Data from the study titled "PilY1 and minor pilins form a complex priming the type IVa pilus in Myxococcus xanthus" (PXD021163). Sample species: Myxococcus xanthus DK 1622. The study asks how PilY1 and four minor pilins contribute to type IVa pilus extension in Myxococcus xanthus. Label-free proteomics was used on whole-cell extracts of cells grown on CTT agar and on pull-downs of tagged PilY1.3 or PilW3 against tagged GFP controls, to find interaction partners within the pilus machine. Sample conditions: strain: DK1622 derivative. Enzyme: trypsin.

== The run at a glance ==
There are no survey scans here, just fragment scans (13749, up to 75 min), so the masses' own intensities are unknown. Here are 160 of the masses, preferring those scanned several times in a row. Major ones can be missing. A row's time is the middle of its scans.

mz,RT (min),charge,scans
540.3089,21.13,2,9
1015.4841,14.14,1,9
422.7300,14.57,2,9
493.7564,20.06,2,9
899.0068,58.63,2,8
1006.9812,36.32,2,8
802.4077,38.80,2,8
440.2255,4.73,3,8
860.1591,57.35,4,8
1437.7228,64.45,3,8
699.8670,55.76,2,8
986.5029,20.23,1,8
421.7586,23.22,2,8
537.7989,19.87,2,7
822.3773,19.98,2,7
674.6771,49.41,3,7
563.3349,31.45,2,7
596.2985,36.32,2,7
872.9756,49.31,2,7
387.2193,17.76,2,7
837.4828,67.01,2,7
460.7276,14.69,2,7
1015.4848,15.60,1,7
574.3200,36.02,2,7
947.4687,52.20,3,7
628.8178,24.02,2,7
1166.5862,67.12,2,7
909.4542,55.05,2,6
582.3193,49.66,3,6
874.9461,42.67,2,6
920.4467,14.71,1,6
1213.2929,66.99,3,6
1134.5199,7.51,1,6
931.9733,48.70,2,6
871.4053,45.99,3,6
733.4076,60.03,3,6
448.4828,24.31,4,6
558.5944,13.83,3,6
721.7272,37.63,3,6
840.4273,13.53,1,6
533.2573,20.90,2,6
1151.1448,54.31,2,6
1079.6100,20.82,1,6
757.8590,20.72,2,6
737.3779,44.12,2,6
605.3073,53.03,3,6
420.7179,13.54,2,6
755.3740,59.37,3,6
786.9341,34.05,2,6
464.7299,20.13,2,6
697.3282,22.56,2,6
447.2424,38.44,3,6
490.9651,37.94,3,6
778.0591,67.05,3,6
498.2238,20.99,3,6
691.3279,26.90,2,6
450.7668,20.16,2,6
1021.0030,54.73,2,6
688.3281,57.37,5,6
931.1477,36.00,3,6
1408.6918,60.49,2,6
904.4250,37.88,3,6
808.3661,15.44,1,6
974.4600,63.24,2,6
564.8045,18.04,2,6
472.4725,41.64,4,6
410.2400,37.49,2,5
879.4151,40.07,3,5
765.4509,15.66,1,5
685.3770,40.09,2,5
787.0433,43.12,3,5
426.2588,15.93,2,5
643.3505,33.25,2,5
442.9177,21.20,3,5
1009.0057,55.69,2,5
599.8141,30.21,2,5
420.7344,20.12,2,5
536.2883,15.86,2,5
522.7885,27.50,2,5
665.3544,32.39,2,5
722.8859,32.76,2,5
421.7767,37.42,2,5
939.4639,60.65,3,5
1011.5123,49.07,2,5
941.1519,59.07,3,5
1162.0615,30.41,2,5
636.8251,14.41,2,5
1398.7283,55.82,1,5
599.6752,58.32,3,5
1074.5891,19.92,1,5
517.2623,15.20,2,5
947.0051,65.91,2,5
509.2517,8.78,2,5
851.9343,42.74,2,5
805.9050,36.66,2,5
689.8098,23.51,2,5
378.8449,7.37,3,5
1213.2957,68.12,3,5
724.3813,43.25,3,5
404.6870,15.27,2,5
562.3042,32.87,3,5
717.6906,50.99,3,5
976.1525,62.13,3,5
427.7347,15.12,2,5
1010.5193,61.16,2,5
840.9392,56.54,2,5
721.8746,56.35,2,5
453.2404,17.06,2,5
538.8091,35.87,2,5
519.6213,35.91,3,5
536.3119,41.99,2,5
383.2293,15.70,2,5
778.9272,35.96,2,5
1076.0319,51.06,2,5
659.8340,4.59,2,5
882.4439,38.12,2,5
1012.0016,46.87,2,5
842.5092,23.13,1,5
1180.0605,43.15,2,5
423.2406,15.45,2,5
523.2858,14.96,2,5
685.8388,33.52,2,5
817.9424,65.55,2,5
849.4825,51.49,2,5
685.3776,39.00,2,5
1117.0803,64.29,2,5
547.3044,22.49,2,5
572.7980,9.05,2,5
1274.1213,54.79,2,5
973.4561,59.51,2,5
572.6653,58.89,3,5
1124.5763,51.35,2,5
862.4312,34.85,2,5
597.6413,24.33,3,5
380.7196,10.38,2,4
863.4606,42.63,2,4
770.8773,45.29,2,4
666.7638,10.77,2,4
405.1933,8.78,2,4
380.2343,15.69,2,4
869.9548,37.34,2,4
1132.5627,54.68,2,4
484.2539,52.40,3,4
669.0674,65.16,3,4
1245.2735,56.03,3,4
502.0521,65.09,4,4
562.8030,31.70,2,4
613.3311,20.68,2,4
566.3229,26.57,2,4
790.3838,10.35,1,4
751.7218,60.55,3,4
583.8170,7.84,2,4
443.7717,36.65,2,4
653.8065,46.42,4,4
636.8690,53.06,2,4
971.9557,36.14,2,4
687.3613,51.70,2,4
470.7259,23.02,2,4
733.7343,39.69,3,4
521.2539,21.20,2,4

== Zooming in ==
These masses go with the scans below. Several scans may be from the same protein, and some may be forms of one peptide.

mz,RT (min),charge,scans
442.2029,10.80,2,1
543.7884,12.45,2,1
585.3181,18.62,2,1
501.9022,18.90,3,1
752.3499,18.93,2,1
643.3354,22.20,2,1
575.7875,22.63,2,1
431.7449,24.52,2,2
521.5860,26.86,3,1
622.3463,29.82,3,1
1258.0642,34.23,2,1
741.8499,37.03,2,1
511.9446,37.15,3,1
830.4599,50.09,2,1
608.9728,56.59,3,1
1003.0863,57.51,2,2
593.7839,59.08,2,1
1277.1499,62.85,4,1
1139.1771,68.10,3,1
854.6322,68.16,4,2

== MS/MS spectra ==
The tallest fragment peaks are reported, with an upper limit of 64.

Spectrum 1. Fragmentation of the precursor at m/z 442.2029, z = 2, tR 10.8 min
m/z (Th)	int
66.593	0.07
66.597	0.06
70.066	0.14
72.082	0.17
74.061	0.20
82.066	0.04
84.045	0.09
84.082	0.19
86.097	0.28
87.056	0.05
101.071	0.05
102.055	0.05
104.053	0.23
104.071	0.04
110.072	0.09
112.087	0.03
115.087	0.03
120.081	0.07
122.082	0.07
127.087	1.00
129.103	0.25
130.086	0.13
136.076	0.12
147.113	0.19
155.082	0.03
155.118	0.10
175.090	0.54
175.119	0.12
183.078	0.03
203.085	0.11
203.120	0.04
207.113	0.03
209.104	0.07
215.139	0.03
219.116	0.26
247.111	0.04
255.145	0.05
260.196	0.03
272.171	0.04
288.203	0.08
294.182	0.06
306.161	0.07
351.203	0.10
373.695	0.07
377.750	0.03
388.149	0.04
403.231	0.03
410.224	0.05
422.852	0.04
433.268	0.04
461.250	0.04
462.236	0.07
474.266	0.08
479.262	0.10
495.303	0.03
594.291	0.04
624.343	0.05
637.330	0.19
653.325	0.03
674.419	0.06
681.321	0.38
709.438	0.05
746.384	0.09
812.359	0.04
Peptide: AMSDQGFK
Reliability: near certain
Ion assignments: 84.05: imm. Q-NH3, 84.08: imm. K-NH3, 101.07: imm. Q, 104.05: imm. M, 120.08: imm. F, 129.10: y1-H2O, 130.09: y1-NH3, 147.11: y1, 175.09: a2, 203.09: b2, 294.18: y2, 351.20: y3, 388.15: SDQG internal, 461.25: y4-H2O, 462.24: y4-NH3, 479.26: y4, 594.29: y5, 681.32: y6, 812.36: y7

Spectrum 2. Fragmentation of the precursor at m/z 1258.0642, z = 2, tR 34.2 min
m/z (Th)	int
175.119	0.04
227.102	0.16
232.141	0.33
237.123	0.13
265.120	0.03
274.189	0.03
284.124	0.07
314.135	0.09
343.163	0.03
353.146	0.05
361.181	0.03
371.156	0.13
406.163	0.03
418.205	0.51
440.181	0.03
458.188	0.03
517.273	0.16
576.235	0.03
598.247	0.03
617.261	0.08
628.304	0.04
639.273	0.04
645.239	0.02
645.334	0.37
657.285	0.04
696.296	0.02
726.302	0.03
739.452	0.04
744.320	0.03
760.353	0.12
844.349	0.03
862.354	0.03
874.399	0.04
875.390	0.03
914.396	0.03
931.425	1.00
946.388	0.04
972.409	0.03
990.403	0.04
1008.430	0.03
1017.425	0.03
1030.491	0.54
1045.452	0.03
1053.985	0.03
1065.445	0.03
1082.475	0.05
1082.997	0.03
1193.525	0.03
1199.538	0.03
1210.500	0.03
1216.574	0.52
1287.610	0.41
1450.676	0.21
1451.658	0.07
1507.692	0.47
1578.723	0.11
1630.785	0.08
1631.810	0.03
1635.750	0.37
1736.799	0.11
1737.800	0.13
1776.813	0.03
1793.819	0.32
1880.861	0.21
Peptide: TYSGPESGTGAGYAWVGNDQVGEGR
Reliability: near certain
Ion assignments: 175.12: y1, 227.10: PE internal, 232.14: y2, 237.12: a2, 265.12: b2, 284.12: GPE internal, 314.14: PES internal, 343.16: DQV internal, 361.18: y3, 371.16: SGPE internal, 418.21: y4, 517.27: y5, 617.26: b6-H2O, 628.30: y6-NH3, 645.33: y6, 760.35: y7, 862.35: b9-H2O, 874.40: y8, 914.40: y9-NH3, 931.43: y9, 990.40: b11-H2O, 1008.43: b11, 1030.49: y10, 1045.45: y21-NH3 2+, 1053.99: y21 2+, 1065.45: b12, 1082.48: y22 2+, 1199.54: y11-NH3, 1210.50: b13-H2O, 1216.57: y11, 1287.61: y12, 1450.68: y13, 1507.69: y14, 1578.72: y15, 1635.75: y16, 1736.80: y17, 1737.80: y17 13C, 1776.81: y18-NH3, 1793.82: y18, 1880.86: y19

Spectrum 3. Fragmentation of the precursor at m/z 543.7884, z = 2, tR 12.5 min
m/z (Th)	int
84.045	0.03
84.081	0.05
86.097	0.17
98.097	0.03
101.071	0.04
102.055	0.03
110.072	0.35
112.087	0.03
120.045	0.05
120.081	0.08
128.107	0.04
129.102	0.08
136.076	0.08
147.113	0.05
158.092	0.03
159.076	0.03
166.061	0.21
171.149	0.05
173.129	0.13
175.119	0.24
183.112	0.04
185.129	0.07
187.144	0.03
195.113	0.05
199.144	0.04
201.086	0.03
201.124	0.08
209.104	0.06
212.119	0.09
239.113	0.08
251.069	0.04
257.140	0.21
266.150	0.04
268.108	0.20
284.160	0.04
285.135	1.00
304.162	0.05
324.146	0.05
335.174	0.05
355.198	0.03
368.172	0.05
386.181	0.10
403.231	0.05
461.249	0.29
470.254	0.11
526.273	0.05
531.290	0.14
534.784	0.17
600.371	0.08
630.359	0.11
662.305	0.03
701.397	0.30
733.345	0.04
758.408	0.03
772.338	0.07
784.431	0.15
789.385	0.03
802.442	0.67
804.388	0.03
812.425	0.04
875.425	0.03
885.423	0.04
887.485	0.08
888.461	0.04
Peptide: FHTAVGVAER
Reliability: near certain
Ion assignments: 84.05: imm. E-H2O, 102.06: imm. E, 110.07: imm. H, 112.09: imm. R-NH3, 120.08: imm. F, 158.09: y1-NH3, 175.12: y1, 201.09: AE internal, 239.11: HT internal, 257.14: a2, 266.15: y5 2+, 285.14: b2, 304.16: y2, 368.17: b3-H2O, 386.18: b3, 461.25: y9-H2O 2+, 470.25: y9 2+, 531.29: y5, 534.78: p-H2O 2+, 630.36: y6, 701.40: y7, 784.43: y8-H2O, 802.44: y8

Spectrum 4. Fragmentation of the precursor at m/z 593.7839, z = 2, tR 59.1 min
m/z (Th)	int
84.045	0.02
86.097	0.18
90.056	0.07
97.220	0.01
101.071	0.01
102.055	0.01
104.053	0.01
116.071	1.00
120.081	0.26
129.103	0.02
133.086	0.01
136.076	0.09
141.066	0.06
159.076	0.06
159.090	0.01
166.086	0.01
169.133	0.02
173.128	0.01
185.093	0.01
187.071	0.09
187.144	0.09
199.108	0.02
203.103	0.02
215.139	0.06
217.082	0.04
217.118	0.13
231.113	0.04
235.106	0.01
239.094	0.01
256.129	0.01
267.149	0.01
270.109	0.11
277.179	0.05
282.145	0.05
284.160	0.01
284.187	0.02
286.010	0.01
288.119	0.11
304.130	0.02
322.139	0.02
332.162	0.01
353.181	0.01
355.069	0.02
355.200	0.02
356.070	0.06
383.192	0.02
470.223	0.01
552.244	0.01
Peptide: ADTLSSFFTTP
Reliability: very likely
Ion assignments: 86.10: imm. L/I, 116.07: y1, 120.08: imm. F, 159.08: a2, 185.09: TT-H2O internal, 187.07: b2, 187.14: TL-CO internal, 199.11: y2-H2O, 203.10: TT internal, 215.14: TL internal, 217.08: DT internal, 217.12: y2, 235.11: SF internal, 270.11: b3-H2O, 288.12: b3, 304.13: SSF-H2O internal, 322.14: SSF internal, 383.19: b4-H2O, 470.22: b5-H2O

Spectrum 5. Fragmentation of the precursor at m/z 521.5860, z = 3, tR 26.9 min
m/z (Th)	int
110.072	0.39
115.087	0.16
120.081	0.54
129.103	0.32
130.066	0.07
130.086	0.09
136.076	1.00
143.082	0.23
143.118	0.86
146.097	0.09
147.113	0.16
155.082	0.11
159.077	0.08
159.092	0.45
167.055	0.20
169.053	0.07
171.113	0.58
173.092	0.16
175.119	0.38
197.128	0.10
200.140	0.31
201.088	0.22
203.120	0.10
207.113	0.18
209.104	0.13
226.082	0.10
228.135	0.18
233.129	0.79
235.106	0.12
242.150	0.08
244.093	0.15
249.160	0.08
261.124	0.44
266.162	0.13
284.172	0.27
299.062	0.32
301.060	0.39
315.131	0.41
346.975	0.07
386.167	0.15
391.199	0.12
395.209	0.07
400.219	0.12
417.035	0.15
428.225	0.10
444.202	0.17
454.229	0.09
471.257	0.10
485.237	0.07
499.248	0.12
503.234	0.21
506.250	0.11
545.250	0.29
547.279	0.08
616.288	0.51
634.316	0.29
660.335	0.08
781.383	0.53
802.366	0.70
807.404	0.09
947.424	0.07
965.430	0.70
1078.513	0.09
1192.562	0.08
Peptide: VAAENIYWATC(cam)HK
Reliability: near certain
Ion assignments: 110.07: imm. H, 115.09: AA-CO internal, 129.10: y1-H2O, 130.09: y1-NH3, 136.08: imm. Y, 143.08: AA internal, 143.12: a2, 147.11: y1, 155.08: AT-H2O internal, 159.09: imm. W, 171.11: b2, 173.09: AT internal, 200.14: NI-CO internal, 201.09: AE internal, 226.08: EN-H2O internal, 228.14: NI internal, 242.15: b3, 244.09: EN internal, 266.16: y2-H2O, 284.17: y2, 315.13: AEN internal, 386.17: AAEN internal, 391.20: NIY internal, 444.20: y3, 485.24: b5, 545.25: y4, 616.29: y5, 802.37: y6, 947.42: y7-H2O, 965.43: y7, 1078.51: y8, 1192.56: y9

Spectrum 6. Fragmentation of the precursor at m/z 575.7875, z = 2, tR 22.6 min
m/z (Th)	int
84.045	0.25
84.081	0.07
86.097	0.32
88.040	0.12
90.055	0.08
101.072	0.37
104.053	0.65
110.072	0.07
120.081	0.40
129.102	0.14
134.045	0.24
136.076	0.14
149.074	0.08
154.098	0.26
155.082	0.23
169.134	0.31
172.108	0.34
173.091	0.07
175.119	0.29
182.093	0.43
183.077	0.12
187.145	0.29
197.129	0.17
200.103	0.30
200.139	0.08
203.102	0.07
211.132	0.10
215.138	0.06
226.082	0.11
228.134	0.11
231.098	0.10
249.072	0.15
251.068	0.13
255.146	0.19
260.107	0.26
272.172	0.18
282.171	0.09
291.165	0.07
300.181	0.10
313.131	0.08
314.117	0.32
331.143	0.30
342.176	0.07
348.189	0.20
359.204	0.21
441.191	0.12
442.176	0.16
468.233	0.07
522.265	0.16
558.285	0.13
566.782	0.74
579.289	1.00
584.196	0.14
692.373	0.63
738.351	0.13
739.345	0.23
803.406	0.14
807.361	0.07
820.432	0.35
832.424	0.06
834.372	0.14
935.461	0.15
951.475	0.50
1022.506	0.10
Peptide: QAMQLGYSPR
Reliability: near certain
Ion assignments: 84.05: imm. Q-NH3, 86.10: imm. L/I, 101.07: a1, 104.05: imm. M, 136.08: imm. Y, 172.11: a2, 175.12: y1, 182.09: b2-H2O, 183.08: b2-NH3, 200.10: b2, 255.15: y2-NH3, 260.11: MQ internal, 272.17: y2, 313.13: b3-H2O, 314.12: b3-NH3, 331.14: b3, 342.18: y3-NH3, 359.20: y3, 441.19: b4-H2O, 442.18: b4-NH3, 522.27: y4, 566.78: p-H2O 2+, 579.29: y5, 692.37: y6, 803.41: y7-NH3, 820.43: y7, 951.48: y8, 1022.51: y9

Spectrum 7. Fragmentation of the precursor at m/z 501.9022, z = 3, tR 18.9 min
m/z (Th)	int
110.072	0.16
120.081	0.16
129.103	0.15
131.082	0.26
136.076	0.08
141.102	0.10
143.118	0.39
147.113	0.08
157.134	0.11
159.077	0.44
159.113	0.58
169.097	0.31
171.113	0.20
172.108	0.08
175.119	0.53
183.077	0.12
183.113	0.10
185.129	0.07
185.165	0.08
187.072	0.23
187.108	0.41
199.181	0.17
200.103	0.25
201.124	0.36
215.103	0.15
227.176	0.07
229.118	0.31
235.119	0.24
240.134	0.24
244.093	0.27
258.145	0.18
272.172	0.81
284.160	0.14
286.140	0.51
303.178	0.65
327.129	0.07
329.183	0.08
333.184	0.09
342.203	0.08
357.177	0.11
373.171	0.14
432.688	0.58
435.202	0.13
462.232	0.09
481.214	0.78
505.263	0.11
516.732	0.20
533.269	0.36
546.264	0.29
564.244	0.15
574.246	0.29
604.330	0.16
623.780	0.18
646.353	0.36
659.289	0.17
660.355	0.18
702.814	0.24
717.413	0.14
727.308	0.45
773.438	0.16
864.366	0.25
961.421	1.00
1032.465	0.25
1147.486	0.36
Peptide: VSAVDAPHYEMER
Reliability: near certain
Ion assignments: 110.07: imm. H, 131.08: SA-CO internal, 136.08: imm. Y, 143.12: AV-CO internal, 159.08: SA internal, 159.11: a2, 169.10: b2-H2O, 171.11: AV internal, 175.12: y1, 187.07: DA internal, 187.11: b2, 215.10: VD internal, 235.12: PH internal, 240.13: b3-H2O, 258.15: b3, 286.14: AVD internal, 357.18: AVDA internal, 373.17: SAVD internal, 432.69: y6 2+, 435.20: y3, 481.21: y7 2+, 516.73: y8 2+, 564.24: y4, 574.25: y9 2+, 623.78: y10 2+, 702.81: y12 2+, 727.31: y5, 864.37: y6, 961.42: y7, 1032.47: y8, 1147.49: y9

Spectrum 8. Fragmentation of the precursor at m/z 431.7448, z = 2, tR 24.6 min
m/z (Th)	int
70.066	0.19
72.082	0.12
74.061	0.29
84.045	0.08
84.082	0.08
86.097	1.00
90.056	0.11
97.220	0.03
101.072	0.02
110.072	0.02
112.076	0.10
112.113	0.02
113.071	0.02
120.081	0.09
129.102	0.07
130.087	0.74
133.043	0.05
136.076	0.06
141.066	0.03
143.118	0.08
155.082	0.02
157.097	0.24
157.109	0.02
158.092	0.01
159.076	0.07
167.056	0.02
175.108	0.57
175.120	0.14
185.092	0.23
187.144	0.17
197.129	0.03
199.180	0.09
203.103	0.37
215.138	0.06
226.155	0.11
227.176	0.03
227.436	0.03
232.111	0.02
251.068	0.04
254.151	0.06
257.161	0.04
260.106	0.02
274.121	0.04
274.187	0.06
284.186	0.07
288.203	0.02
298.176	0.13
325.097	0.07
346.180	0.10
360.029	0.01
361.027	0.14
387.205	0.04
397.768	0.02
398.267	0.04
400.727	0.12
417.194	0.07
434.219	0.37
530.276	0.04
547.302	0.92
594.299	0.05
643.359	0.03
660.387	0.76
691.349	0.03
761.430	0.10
Peptide: unknown

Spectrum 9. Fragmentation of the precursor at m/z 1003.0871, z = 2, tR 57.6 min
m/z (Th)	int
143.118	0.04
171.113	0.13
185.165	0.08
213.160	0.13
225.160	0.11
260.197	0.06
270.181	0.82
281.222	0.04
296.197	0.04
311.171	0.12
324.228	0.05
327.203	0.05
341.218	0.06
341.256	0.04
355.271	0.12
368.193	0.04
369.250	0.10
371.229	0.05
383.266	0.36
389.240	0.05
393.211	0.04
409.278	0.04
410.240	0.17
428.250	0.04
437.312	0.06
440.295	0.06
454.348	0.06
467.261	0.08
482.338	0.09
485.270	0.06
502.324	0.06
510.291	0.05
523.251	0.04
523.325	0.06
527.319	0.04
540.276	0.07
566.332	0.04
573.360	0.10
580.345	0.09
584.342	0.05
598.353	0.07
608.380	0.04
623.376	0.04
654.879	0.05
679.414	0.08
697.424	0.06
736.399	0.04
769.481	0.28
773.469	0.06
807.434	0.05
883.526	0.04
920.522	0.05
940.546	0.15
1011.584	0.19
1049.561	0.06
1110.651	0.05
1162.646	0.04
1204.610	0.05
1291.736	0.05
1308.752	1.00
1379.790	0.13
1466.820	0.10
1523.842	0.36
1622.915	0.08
Peptide: GLVLVGSAPTVAGNPVALELK
Reliability: near certain
Ion assignments: 143.12: a2, 171.11: b2, 185.17: LV-CO internal, 213.16: LV internal, 260.20: y2, 270.18: b3, 311.17: NPV internal, 355.27: a4, 368.19: GNPV internal, 369.25: VLVG internal, 371.23: y3-H2O, 383.27: b4, 389.24: y3, 482.34: b5, 502.32: y4, 510.29: PVALE internal, 540.28: PTVAGN internal, 573.36: y5, 608.38: b7-H2O, 623.38: PVALEL internal, 654.88: y13 2+, 679.41: b8-H2O, 697.42: b8, 769.48: y7, 883.53: y8, 940.55: y9, 1011.58: y10, 1110.65: y11, 1291.74: y13-NH3, 1308.75: y13, 1379.79: y14, 1466.82: y15, 1523.84: y16, 1622.92: y17

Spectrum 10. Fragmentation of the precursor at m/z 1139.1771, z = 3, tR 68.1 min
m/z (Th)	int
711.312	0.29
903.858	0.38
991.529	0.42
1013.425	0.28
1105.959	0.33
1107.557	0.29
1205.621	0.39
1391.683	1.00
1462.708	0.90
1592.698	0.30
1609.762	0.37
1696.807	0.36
Peptide: GHGDSTRPAC(cam)C(cam)YTQQSFAADVDAFLEAVGER
Reliability: toss-up
Ion assignments: 711.31: b7, 903.86: b16 2+, 991.53: y9, 1105.96: b20 2+, 1205.62: y11, 1391.68: y13, 1462.71: y14, 1609.76: y15, 1696.81: y16

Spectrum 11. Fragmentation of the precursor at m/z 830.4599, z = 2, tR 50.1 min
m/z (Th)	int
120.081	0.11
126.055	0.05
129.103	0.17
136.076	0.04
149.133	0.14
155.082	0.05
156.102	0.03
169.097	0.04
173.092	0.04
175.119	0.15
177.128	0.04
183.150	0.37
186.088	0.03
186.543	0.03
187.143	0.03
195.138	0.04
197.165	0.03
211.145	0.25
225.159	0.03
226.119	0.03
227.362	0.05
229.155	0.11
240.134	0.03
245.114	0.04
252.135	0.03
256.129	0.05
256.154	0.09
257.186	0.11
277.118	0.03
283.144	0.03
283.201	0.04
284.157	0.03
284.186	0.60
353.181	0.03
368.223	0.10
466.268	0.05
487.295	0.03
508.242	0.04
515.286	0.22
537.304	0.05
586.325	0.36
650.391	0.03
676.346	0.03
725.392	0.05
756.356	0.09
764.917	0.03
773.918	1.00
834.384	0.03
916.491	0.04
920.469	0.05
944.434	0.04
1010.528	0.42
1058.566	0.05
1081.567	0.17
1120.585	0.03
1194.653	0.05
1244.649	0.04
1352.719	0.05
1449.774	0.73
Peptide: LPPGTLAPEGIYYLR
Reliability: near certain
Ion assignments: 136.08: imm. Y, 155.08: PG internal, 169.10: AP internal, 175.12: y1, 183.15: a2, 211.15: b2, 252.14: PPG internal, 256.13: PGT internal, 353.18: PPGT internal, 466.27: b5, 537.30: PPGTLA internal, 650.39: b7, 725.39: y13 2+, 764.92: y14-H2O 2+, 773.92: y14 2+, 1010.53: y8, 1081.57: y9, 1194.65: y10, 1352.72: y12, 1449.77: y13

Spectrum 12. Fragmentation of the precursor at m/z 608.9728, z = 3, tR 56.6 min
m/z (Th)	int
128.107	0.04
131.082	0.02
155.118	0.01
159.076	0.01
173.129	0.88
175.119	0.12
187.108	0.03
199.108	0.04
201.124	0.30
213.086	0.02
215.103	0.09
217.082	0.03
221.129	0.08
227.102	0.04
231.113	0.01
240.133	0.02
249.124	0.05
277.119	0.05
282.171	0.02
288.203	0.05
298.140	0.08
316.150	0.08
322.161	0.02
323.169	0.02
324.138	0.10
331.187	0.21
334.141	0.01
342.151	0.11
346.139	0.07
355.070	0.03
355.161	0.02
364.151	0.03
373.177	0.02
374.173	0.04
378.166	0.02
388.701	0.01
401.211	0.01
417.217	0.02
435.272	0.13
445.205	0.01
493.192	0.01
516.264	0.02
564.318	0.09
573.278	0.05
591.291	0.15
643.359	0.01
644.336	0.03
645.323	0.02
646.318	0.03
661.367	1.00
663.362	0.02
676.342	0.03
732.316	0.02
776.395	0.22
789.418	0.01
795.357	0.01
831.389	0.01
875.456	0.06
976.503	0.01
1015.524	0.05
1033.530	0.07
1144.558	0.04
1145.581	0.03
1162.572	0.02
Peptide: SIVDTFEGTVDPEFIR
Reliability: near certain
Ion assignments: 131.08: GT-CO internal, 159.08: GT internal, 173.13: a2, 175.12: y1, 187.11: VD-CO internal, 199.11: PE-CO internal, 201.12: b2, 213.09: DP internal, 215.10: VD internal, 217.08: DT internal, 221.13: TF-CO internal, 227.10: PE internal, 231.11: TF-H2O internal, 249.12: TF internal, 277.12: FE internal, 288.20: y2, 298.14: VDT-H2O internal, 316.15: VDT internal, 331.19: y5 2+, 334.14: FEG internal, 346.14: DTF-H2O internal, 364.15: DTF internal, 374.17: PEF internal, 378.17: TFE internal, 388.70: y6 2+, 435.27: y3, 493.19: DTFE internal, 516.26: b5, 564.32: y4, 573.28: y10-NH3 2+, 643.36: y5-H2O, 644.34: y5-NH3, 645.32: b6-H2O, 646.32: y11-H2O 2+, 661.37: y5, 776.40: y6, 831.39: b8-H2O, 875.46: y7, 976.50: y8, 1015.52: y9-H2O, 1033.53: y9, 1144.56: y10-H2O, 1162.57: y10

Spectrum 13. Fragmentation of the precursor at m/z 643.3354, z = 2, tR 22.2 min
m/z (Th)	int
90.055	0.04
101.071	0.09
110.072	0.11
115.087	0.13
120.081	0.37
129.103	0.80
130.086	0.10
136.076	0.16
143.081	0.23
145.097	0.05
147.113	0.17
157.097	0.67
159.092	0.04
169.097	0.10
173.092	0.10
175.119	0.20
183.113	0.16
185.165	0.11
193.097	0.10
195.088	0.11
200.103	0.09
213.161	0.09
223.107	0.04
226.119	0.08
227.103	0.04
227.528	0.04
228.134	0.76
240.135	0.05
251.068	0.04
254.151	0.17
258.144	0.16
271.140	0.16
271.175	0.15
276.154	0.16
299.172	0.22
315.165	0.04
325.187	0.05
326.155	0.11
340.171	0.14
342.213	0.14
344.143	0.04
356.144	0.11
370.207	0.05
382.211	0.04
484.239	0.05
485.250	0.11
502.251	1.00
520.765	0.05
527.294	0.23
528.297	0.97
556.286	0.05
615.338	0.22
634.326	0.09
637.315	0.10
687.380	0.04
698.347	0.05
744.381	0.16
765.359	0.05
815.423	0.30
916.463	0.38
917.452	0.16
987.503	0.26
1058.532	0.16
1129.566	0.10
Peptide: GVAAATAELPEEK
Reliability: near certain
Ion assignments: 115.09: AA-CO internal, 129.10: a2, 130.09: y1-NH3, 143.08: AA internal, 145.10: AT-CO internal, 147.11: y1, 157.10: b2, 173.09: AT internal, 227.10: PE internal, 228.13: b3, 258.14: y2-H2O, 271.18: a4, 276.15: y2, 299.17: b4, 315.17: AAAT internal, 342.21: a5, 356.14: PEE internal, 370.21: b5, 484.24: y4-H2O, 485.25: y9-H2O 2+, 502.25: y4, 520.77: y10-H2O 2+, 556.29: y11-H2O 2+, 615.34: y5, 634.33: p-H2O 2+, 744.38: y6, 815.42: y7, 916.46: y8, 987.50: y9, 1058.53: y10, 1129.57: y11

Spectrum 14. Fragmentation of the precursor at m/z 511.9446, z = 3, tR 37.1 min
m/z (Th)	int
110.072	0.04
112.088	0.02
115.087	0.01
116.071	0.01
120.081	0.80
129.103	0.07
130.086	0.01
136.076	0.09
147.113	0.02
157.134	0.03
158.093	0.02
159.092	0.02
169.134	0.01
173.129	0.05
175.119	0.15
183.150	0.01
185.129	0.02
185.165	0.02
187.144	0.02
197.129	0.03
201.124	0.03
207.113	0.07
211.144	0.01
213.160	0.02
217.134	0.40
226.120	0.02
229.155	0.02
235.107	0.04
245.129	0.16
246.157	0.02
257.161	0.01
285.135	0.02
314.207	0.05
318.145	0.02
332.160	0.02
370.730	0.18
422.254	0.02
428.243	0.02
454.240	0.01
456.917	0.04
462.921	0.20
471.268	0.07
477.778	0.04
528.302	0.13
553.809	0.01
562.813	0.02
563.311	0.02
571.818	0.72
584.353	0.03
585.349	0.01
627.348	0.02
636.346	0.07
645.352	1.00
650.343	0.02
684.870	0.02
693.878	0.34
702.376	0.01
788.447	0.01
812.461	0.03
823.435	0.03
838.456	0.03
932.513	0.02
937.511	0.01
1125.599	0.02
Peptide: FPFSTVDRLPQAR
Reliability: near certain
Ion assignments: 112.09: imm. R-NH3, 120.08: imm. F, 158.09: y1-NH3, 173.13: TV-CO internal, 175.12: y1, 183.15: LP-CO internal, 201.12: TV internal, 207.11: FS-CO internal, 211.14: LP internal, 217.13: a2, 226.12: PQ internal, 235.11: FS internal, 245.13: b2, 246.16: y2, 332.16: PFS internal, 370.73: y6 2+, 428.24: y7 2+, 454.24: y4-NH3, 462.92: y12 3+, 471.27: y4, 477.78: y8 2+, 528.30: y9 2+, 562.81: y10-H2O 2+, 563.31: y10-H2O 2+ 13C, 571.82: y10 2+, 584.35: y5, 636.35: y11-H2O 2+, 645.35: y11 2+, 684.87: y12-H2O 2+, 693.88: y12 2+, 838.46: y7-NH3, 1125.60: y10-NH3

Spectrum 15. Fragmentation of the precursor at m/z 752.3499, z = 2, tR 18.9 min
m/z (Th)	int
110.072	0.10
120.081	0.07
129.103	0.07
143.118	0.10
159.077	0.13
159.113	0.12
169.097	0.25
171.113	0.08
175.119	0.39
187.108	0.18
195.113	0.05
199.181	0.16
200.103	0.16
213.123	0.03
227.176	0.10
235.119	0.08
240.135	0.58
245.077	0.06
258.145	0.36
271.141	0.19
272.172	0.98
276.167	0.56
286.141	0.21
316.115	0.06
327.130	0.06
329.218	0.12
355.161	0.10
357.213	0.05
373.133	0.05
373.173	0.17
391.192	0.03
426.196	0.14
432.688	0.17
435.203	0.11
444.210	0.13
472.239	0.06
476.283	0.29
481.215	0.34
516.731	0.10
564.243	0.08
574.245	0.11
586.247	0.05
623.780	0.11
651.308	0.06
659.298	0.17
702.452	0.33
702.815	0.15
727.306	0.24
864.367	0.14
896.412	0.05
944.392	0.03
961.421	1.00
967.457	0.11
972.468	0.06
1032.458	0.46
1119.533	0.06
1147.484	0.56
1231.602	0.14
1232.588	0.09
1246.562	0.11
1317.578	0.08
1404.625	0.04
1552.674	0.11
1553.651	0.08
Same neutral mass as scan 7, at another charge and at about the same time. Shared peaks include that scan's y7, y7 2+, y8, y8 2+, y9, y9 2+, y10 2+ and y12 2+.
Peptide: VSAVDAPHYEMER
Reliability: near certain
Ion assignments: 110.07: imm. H, 143.12: AV-CO internal, 159.08: SA internal, 159.11: a2, 169.10: b2-H2O, 171.11: AV internal, 175.12: y1, 187.11: b2, 235.12: PH internal, 240.14: b3-H2O, 258.15: b3, 286.14: AVD internal, 329.22: a4, 357.21: b4, 373.17: SAVD internal, 432.69: y6 2+, 435.20: y3, 472.24: b5, 481.22: y7 2+, 516.73: y8 2+, 564.24: y4, 574.25: y9 2+, 623.78: y10 2+, 659.30: y11 2+, 702.82: y12 2+, 727.31: y5, 864.37: y6, 944.39: y7-NH3, 961.42: y7, 1032.46: y8, 1147.48: y9, 1246.56: y10, 1317.58: y11, 1404.63: y12

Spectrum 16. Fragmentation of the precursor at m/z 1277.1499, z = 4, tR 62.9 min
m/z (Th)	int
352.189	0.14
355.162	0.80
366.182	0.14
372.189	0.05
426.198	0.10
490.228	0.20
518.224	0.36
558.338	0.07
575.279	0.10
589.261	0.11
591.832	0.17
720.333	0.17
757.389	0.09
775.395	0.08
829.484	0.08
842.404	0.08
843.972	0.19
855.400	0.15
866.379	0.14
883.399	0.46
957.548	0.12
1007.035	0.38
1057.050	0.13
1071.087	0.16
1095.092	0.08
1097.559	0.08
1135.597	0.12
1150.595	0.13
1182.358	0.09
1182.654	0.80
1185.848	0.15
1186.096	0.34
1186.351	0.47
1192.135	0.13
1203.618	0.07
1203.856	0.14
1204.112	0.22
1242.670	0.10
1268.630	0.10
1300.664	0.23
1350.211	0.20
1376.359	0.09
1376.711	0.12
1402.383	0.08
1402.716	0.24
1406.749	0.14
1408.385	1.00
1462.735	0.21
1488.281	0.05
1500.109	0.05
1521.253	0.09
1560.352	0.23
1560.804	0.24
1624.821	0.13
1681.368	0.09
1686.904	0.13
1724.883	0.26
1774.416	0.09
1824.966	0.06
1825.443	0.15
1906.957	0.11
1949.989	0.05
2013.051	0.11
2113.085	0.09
Peptide: unidentified

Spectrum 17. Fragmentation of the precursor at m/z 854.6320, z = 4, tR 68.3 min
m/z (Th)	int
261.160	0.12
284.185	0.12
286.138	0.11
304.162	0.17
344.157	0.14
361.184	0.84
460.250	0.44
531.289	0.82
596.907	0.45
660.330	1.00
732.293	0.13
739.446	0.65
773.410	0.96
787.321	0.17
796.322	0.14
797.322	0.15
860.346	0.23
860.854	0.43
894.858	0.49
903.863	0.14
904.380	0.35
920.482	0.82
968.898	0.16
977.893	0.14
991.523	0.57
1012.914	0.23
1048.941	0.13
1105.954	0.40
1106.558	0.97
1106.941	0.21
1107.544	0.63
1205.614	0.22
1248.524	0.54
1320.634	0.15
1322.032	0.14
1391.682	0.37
Peptide: GHGDSTRPAC(cam)C(cam)YTQQSFAADVDAFLEAVGER
Reliability: near certain
Ion assignments: 261.16: FL internal, 286.14: ADV internal, 304.16: y2, 344.16: y3-NH3, 361.18: y3, 460.25: y4, 531.29: y5, 660.33: y6, 732.29: b13 2+, 773.41: y7, 787.32: b14-H2O 2+, 796.32: b14 2+, 860.35: b15 2+, 860.85: b15 2+ 13C, 894.86: b16-H2O 2+, 903.86: b16 2+, 920.48: y8, 968.90: b17-NH3 2+, 991.52: y9, 1012.91: b18 2+, 1105.95: b20 2+, 1106.56: y10, 1205.61: y11, 1248.52: b23 2+, 1320.63: y12, 1322.03: b24 2+, 1391.68: y13

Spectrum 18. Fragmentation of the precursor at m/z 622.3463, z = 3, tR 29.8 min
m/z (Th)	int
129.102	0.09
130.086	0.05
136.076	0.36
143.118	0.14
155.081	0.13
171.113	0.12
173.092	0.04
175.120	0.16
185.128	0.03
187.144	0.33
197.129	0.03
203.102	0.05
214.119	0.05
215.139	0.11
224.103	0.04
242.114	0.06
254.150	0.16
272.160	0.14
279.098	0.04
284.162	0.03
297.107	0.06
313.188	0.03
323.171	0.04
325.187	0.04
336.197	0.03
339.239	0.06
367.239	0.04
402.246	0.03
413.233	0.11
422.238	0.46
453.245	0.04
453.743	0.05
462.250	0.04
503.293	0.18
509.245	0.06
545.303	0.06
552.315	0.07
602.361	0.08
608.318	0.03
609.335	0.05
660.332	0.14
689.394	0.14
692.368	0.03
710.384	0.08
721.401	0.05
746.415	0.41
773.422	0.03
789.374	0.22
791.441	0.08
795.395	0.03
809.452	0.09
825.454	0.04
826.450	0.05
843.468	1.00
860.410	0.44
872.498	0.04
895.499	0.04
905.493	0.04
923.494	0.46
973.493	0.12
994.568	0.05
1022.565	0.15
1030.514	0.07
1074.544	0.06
Peptide: TTVLHGTVNVPGSVTQVR
Reliability: near certain
Ion assignments: 155.08: PG internal, 175.12: y1, 197.13: VP internal, 203.10: b2, 214.12: VN internal, 224.10: PGS-H2O internal, 242.11: PGS internal, 254.15: VPG internal, 284.16: b3-H2O, 313.19: VNV internal, 336.20: y6-H2O 2+, 402.25: y3, 413.23: y8-H2O 2+, 422.24: y8 2+, 453.25: b9-H2O 2+, 462.25: b9 2+, 503.29: y4, 552.32: b5, 602.36: y5, 609.34: b6, 689.39: y6, 692.37: b7-H2O, 710.38: b7, 746.42: y7, 773.42: y15-H2O 2+, 791.44: b8-H2O, 809.45: b8, 825.45: y8-H2O, 843.47: y8, 895.50: a9, 923.49: b9, 994.57: a10, 1022.57: b10

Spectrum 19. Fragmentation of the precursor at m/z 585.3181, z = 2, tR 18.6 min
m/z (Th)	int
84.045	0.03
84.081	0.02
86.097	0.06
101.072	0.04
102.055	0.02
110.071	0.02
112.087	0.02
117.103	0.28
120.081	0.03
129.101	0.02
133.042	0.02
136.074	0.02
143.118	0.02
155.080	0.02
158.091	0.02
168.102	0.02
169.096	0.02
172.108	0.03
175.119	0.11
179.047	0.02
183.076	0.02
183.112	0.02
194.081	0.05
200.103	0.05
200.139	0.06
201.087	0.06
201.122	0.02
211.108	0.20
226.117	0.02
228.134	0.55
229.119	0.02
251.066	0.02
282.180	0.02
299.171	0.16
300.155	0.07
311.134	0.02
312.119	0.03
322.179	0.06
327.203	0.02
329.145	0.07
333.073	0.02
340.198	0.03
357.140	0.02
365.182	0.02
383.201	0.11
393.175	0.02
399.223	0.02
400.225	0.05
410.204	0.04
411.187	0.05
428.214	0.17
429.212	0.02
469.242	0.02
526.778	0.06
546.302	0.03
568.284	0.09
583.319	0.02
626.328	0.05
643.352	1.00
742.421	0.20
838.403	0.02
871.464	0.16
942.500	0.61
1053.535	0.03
Peptide: VQAEVPGGSGLR
Reliability: near certain
Ion assignments: 84.05: imm. E-H2O, 86.10: imm. L/I, 101.07: imm. Q, 102.06: imm. E, 112.09: imm. R-NH3, 155.08: PG internal, 158.09: y1-NH3, 172.11: QA-CO internal, 175.12: y1, 183.08: AE-H2O internal, 200.10: QA internal, 200.14: a2, 201.09: AE internal, 201.12: EV-CO internal, 211.11: b2-NH3, 228.13: b2, 229.12: EV internal, 299.17: b3, 300.16: AEV internal, 311.13: QAE-H2O internal, 322.18: y7 2+, 329.15: QAE internal, 410.20: b4-H2O, 411.19: b4-NH3, 428.21: b4, 469.24: PGGSGL internal, 526.78: y11-H2O 2+, 546.30: y6, 626.33: y7-NH3, 643.35: y7, 742.42: y8, 871.46: y9, 942.50: y10, 1053.54: y11-NH3

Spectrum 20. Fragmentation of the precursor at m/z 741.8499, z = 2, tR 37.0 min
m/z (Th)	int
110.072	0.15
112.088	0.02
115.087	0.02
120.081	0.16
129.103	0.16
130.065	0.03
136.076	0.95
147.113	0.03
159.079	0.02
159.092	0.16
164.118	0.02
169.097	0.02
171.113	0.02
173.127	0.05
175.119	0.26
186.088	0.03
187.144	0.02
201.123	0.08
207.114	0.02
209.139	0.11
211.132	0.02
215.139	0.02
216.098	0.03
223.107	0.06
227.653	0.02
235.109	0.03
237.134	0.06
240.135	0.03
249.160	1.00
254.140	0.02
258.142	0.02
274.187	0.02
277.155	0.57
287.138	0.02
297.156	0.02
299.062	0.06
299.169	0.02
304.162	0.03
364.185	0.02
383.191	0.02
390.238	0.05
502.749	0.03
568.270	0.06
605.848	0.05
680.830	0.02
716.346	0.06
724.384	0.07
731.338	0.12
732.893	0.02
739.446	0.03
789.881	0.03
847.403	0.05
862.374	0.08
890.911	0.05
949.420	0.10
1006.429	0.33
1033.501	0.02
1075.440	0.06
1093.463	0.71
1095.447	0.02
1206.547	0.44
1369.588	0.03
Peptide: LYLSGSMYTYER
Reliability: near certain
Ion assignments: 112.09: imm. R-NH3, 136.08: imm. Y, 173.13: LS-CO internal, 175.12: y1, 201.12: LS internal, 240.14: LSG-H2O internal, 249.16: a2, 258.14: LSG internal, 277.16: b2, 287.14: y2-NH3, 304.16: y2, 364.19: YLS internal, 390.24: b3, 568.27: y4, 731.34: y5, 862.37: y6, 1006.43: y8, 1093.46: y9, 1206.55: y10

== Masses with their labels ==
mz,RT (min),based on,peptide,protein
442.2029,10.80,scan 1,AMSDQGFK,speA
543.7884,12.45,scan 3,FHTAVGVAER,Lipoprotein (Q1DE67)
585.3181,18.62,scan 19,VQAEVPGGSGLR,Lipoprotein (Q1DE67)
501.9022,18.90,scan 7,VSAVDAPHYEMER,Lipoprotein (Q1DE67)
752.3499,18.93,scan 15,VSAVDAPHYEMER,Lipoprotein (Q1DE67)
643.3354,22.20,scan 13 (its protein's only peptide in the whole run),GVAAATAELPEEK,iorB (rests on one peptide)
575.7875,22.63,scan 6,QAMQLGYSPR,kup
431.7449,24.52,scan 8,no label,-
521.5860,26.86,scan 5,VAAENIYWATC(cam)HK,speA
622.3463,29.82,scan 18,TTVLHGTVNVPGSVTQVR,Lipoprotein (Q1DE67)
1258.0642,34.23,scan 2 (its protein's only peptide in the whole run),TYSGPESGTGAGYAWVGNDQVGEGR,Polyketide cyclase (Q1CZ55) (rests on one peptide)
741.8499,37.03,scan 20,LYLSGSMYTYER,Lipoprotein (Q1DE67)
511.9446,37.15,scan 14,FPFSTVDRLPQAR,Lipoprotein (Q1DE67)
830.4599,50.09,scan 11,LPPGTLAPEGIYYLR,Lipoprotein (Q1DE67)
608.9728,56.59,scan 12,SIVDTFEGTVDPEFIR,"Hydrolase, alpha/beta fold family (Q1DFU0)"
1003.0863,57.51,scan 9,GLVLVGSAPTVAGNPVALELK,"Hydrolase, alpha/beta fold family (Q1DFU0)"
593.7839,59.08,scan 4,ADTLSSFFTTP,Lipoprotein (Q1DE67)
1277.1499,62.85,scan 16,no label,-
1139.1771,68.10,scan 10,GHGDSTRPAC(cam)C(cam)YTQQSFAADVDAFLEAVGER (uncertain),"Hydrolase, alpha/beta fold family (Q1DFU0), if the peptide is right"
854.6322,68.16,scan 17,GHGDSTRPAC(cam)C(cam)YTQQSFAADVDAFLEAVGER,"Hydrolase, alpha/beta fold family (Q1DFU0)"

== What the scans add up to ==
- Scans 1 and 5: 2 peptides of Biosynthetic arginine decarboxylase (speA, Q1D8R4). These scans cover residues 109-116 and 444-456 of its 696 residues.
- Scans 3, 4, 7, 11, 14, 15, 18, 19 and 20: 8 peptides of Lipoprotein (MXAN_0793, Q1DE67). These scans cover residues 75-84, 381-404 and 469-538 of its 538 residues.
- Scans 9, 12 and 17: 3 peptides of Hydrolase, alpha/beta fold family (MXAN_0201, Q1DFU0). These scans cover residues 107-137 and 164-200 of its 314 residues. Scan 10 may belong here too.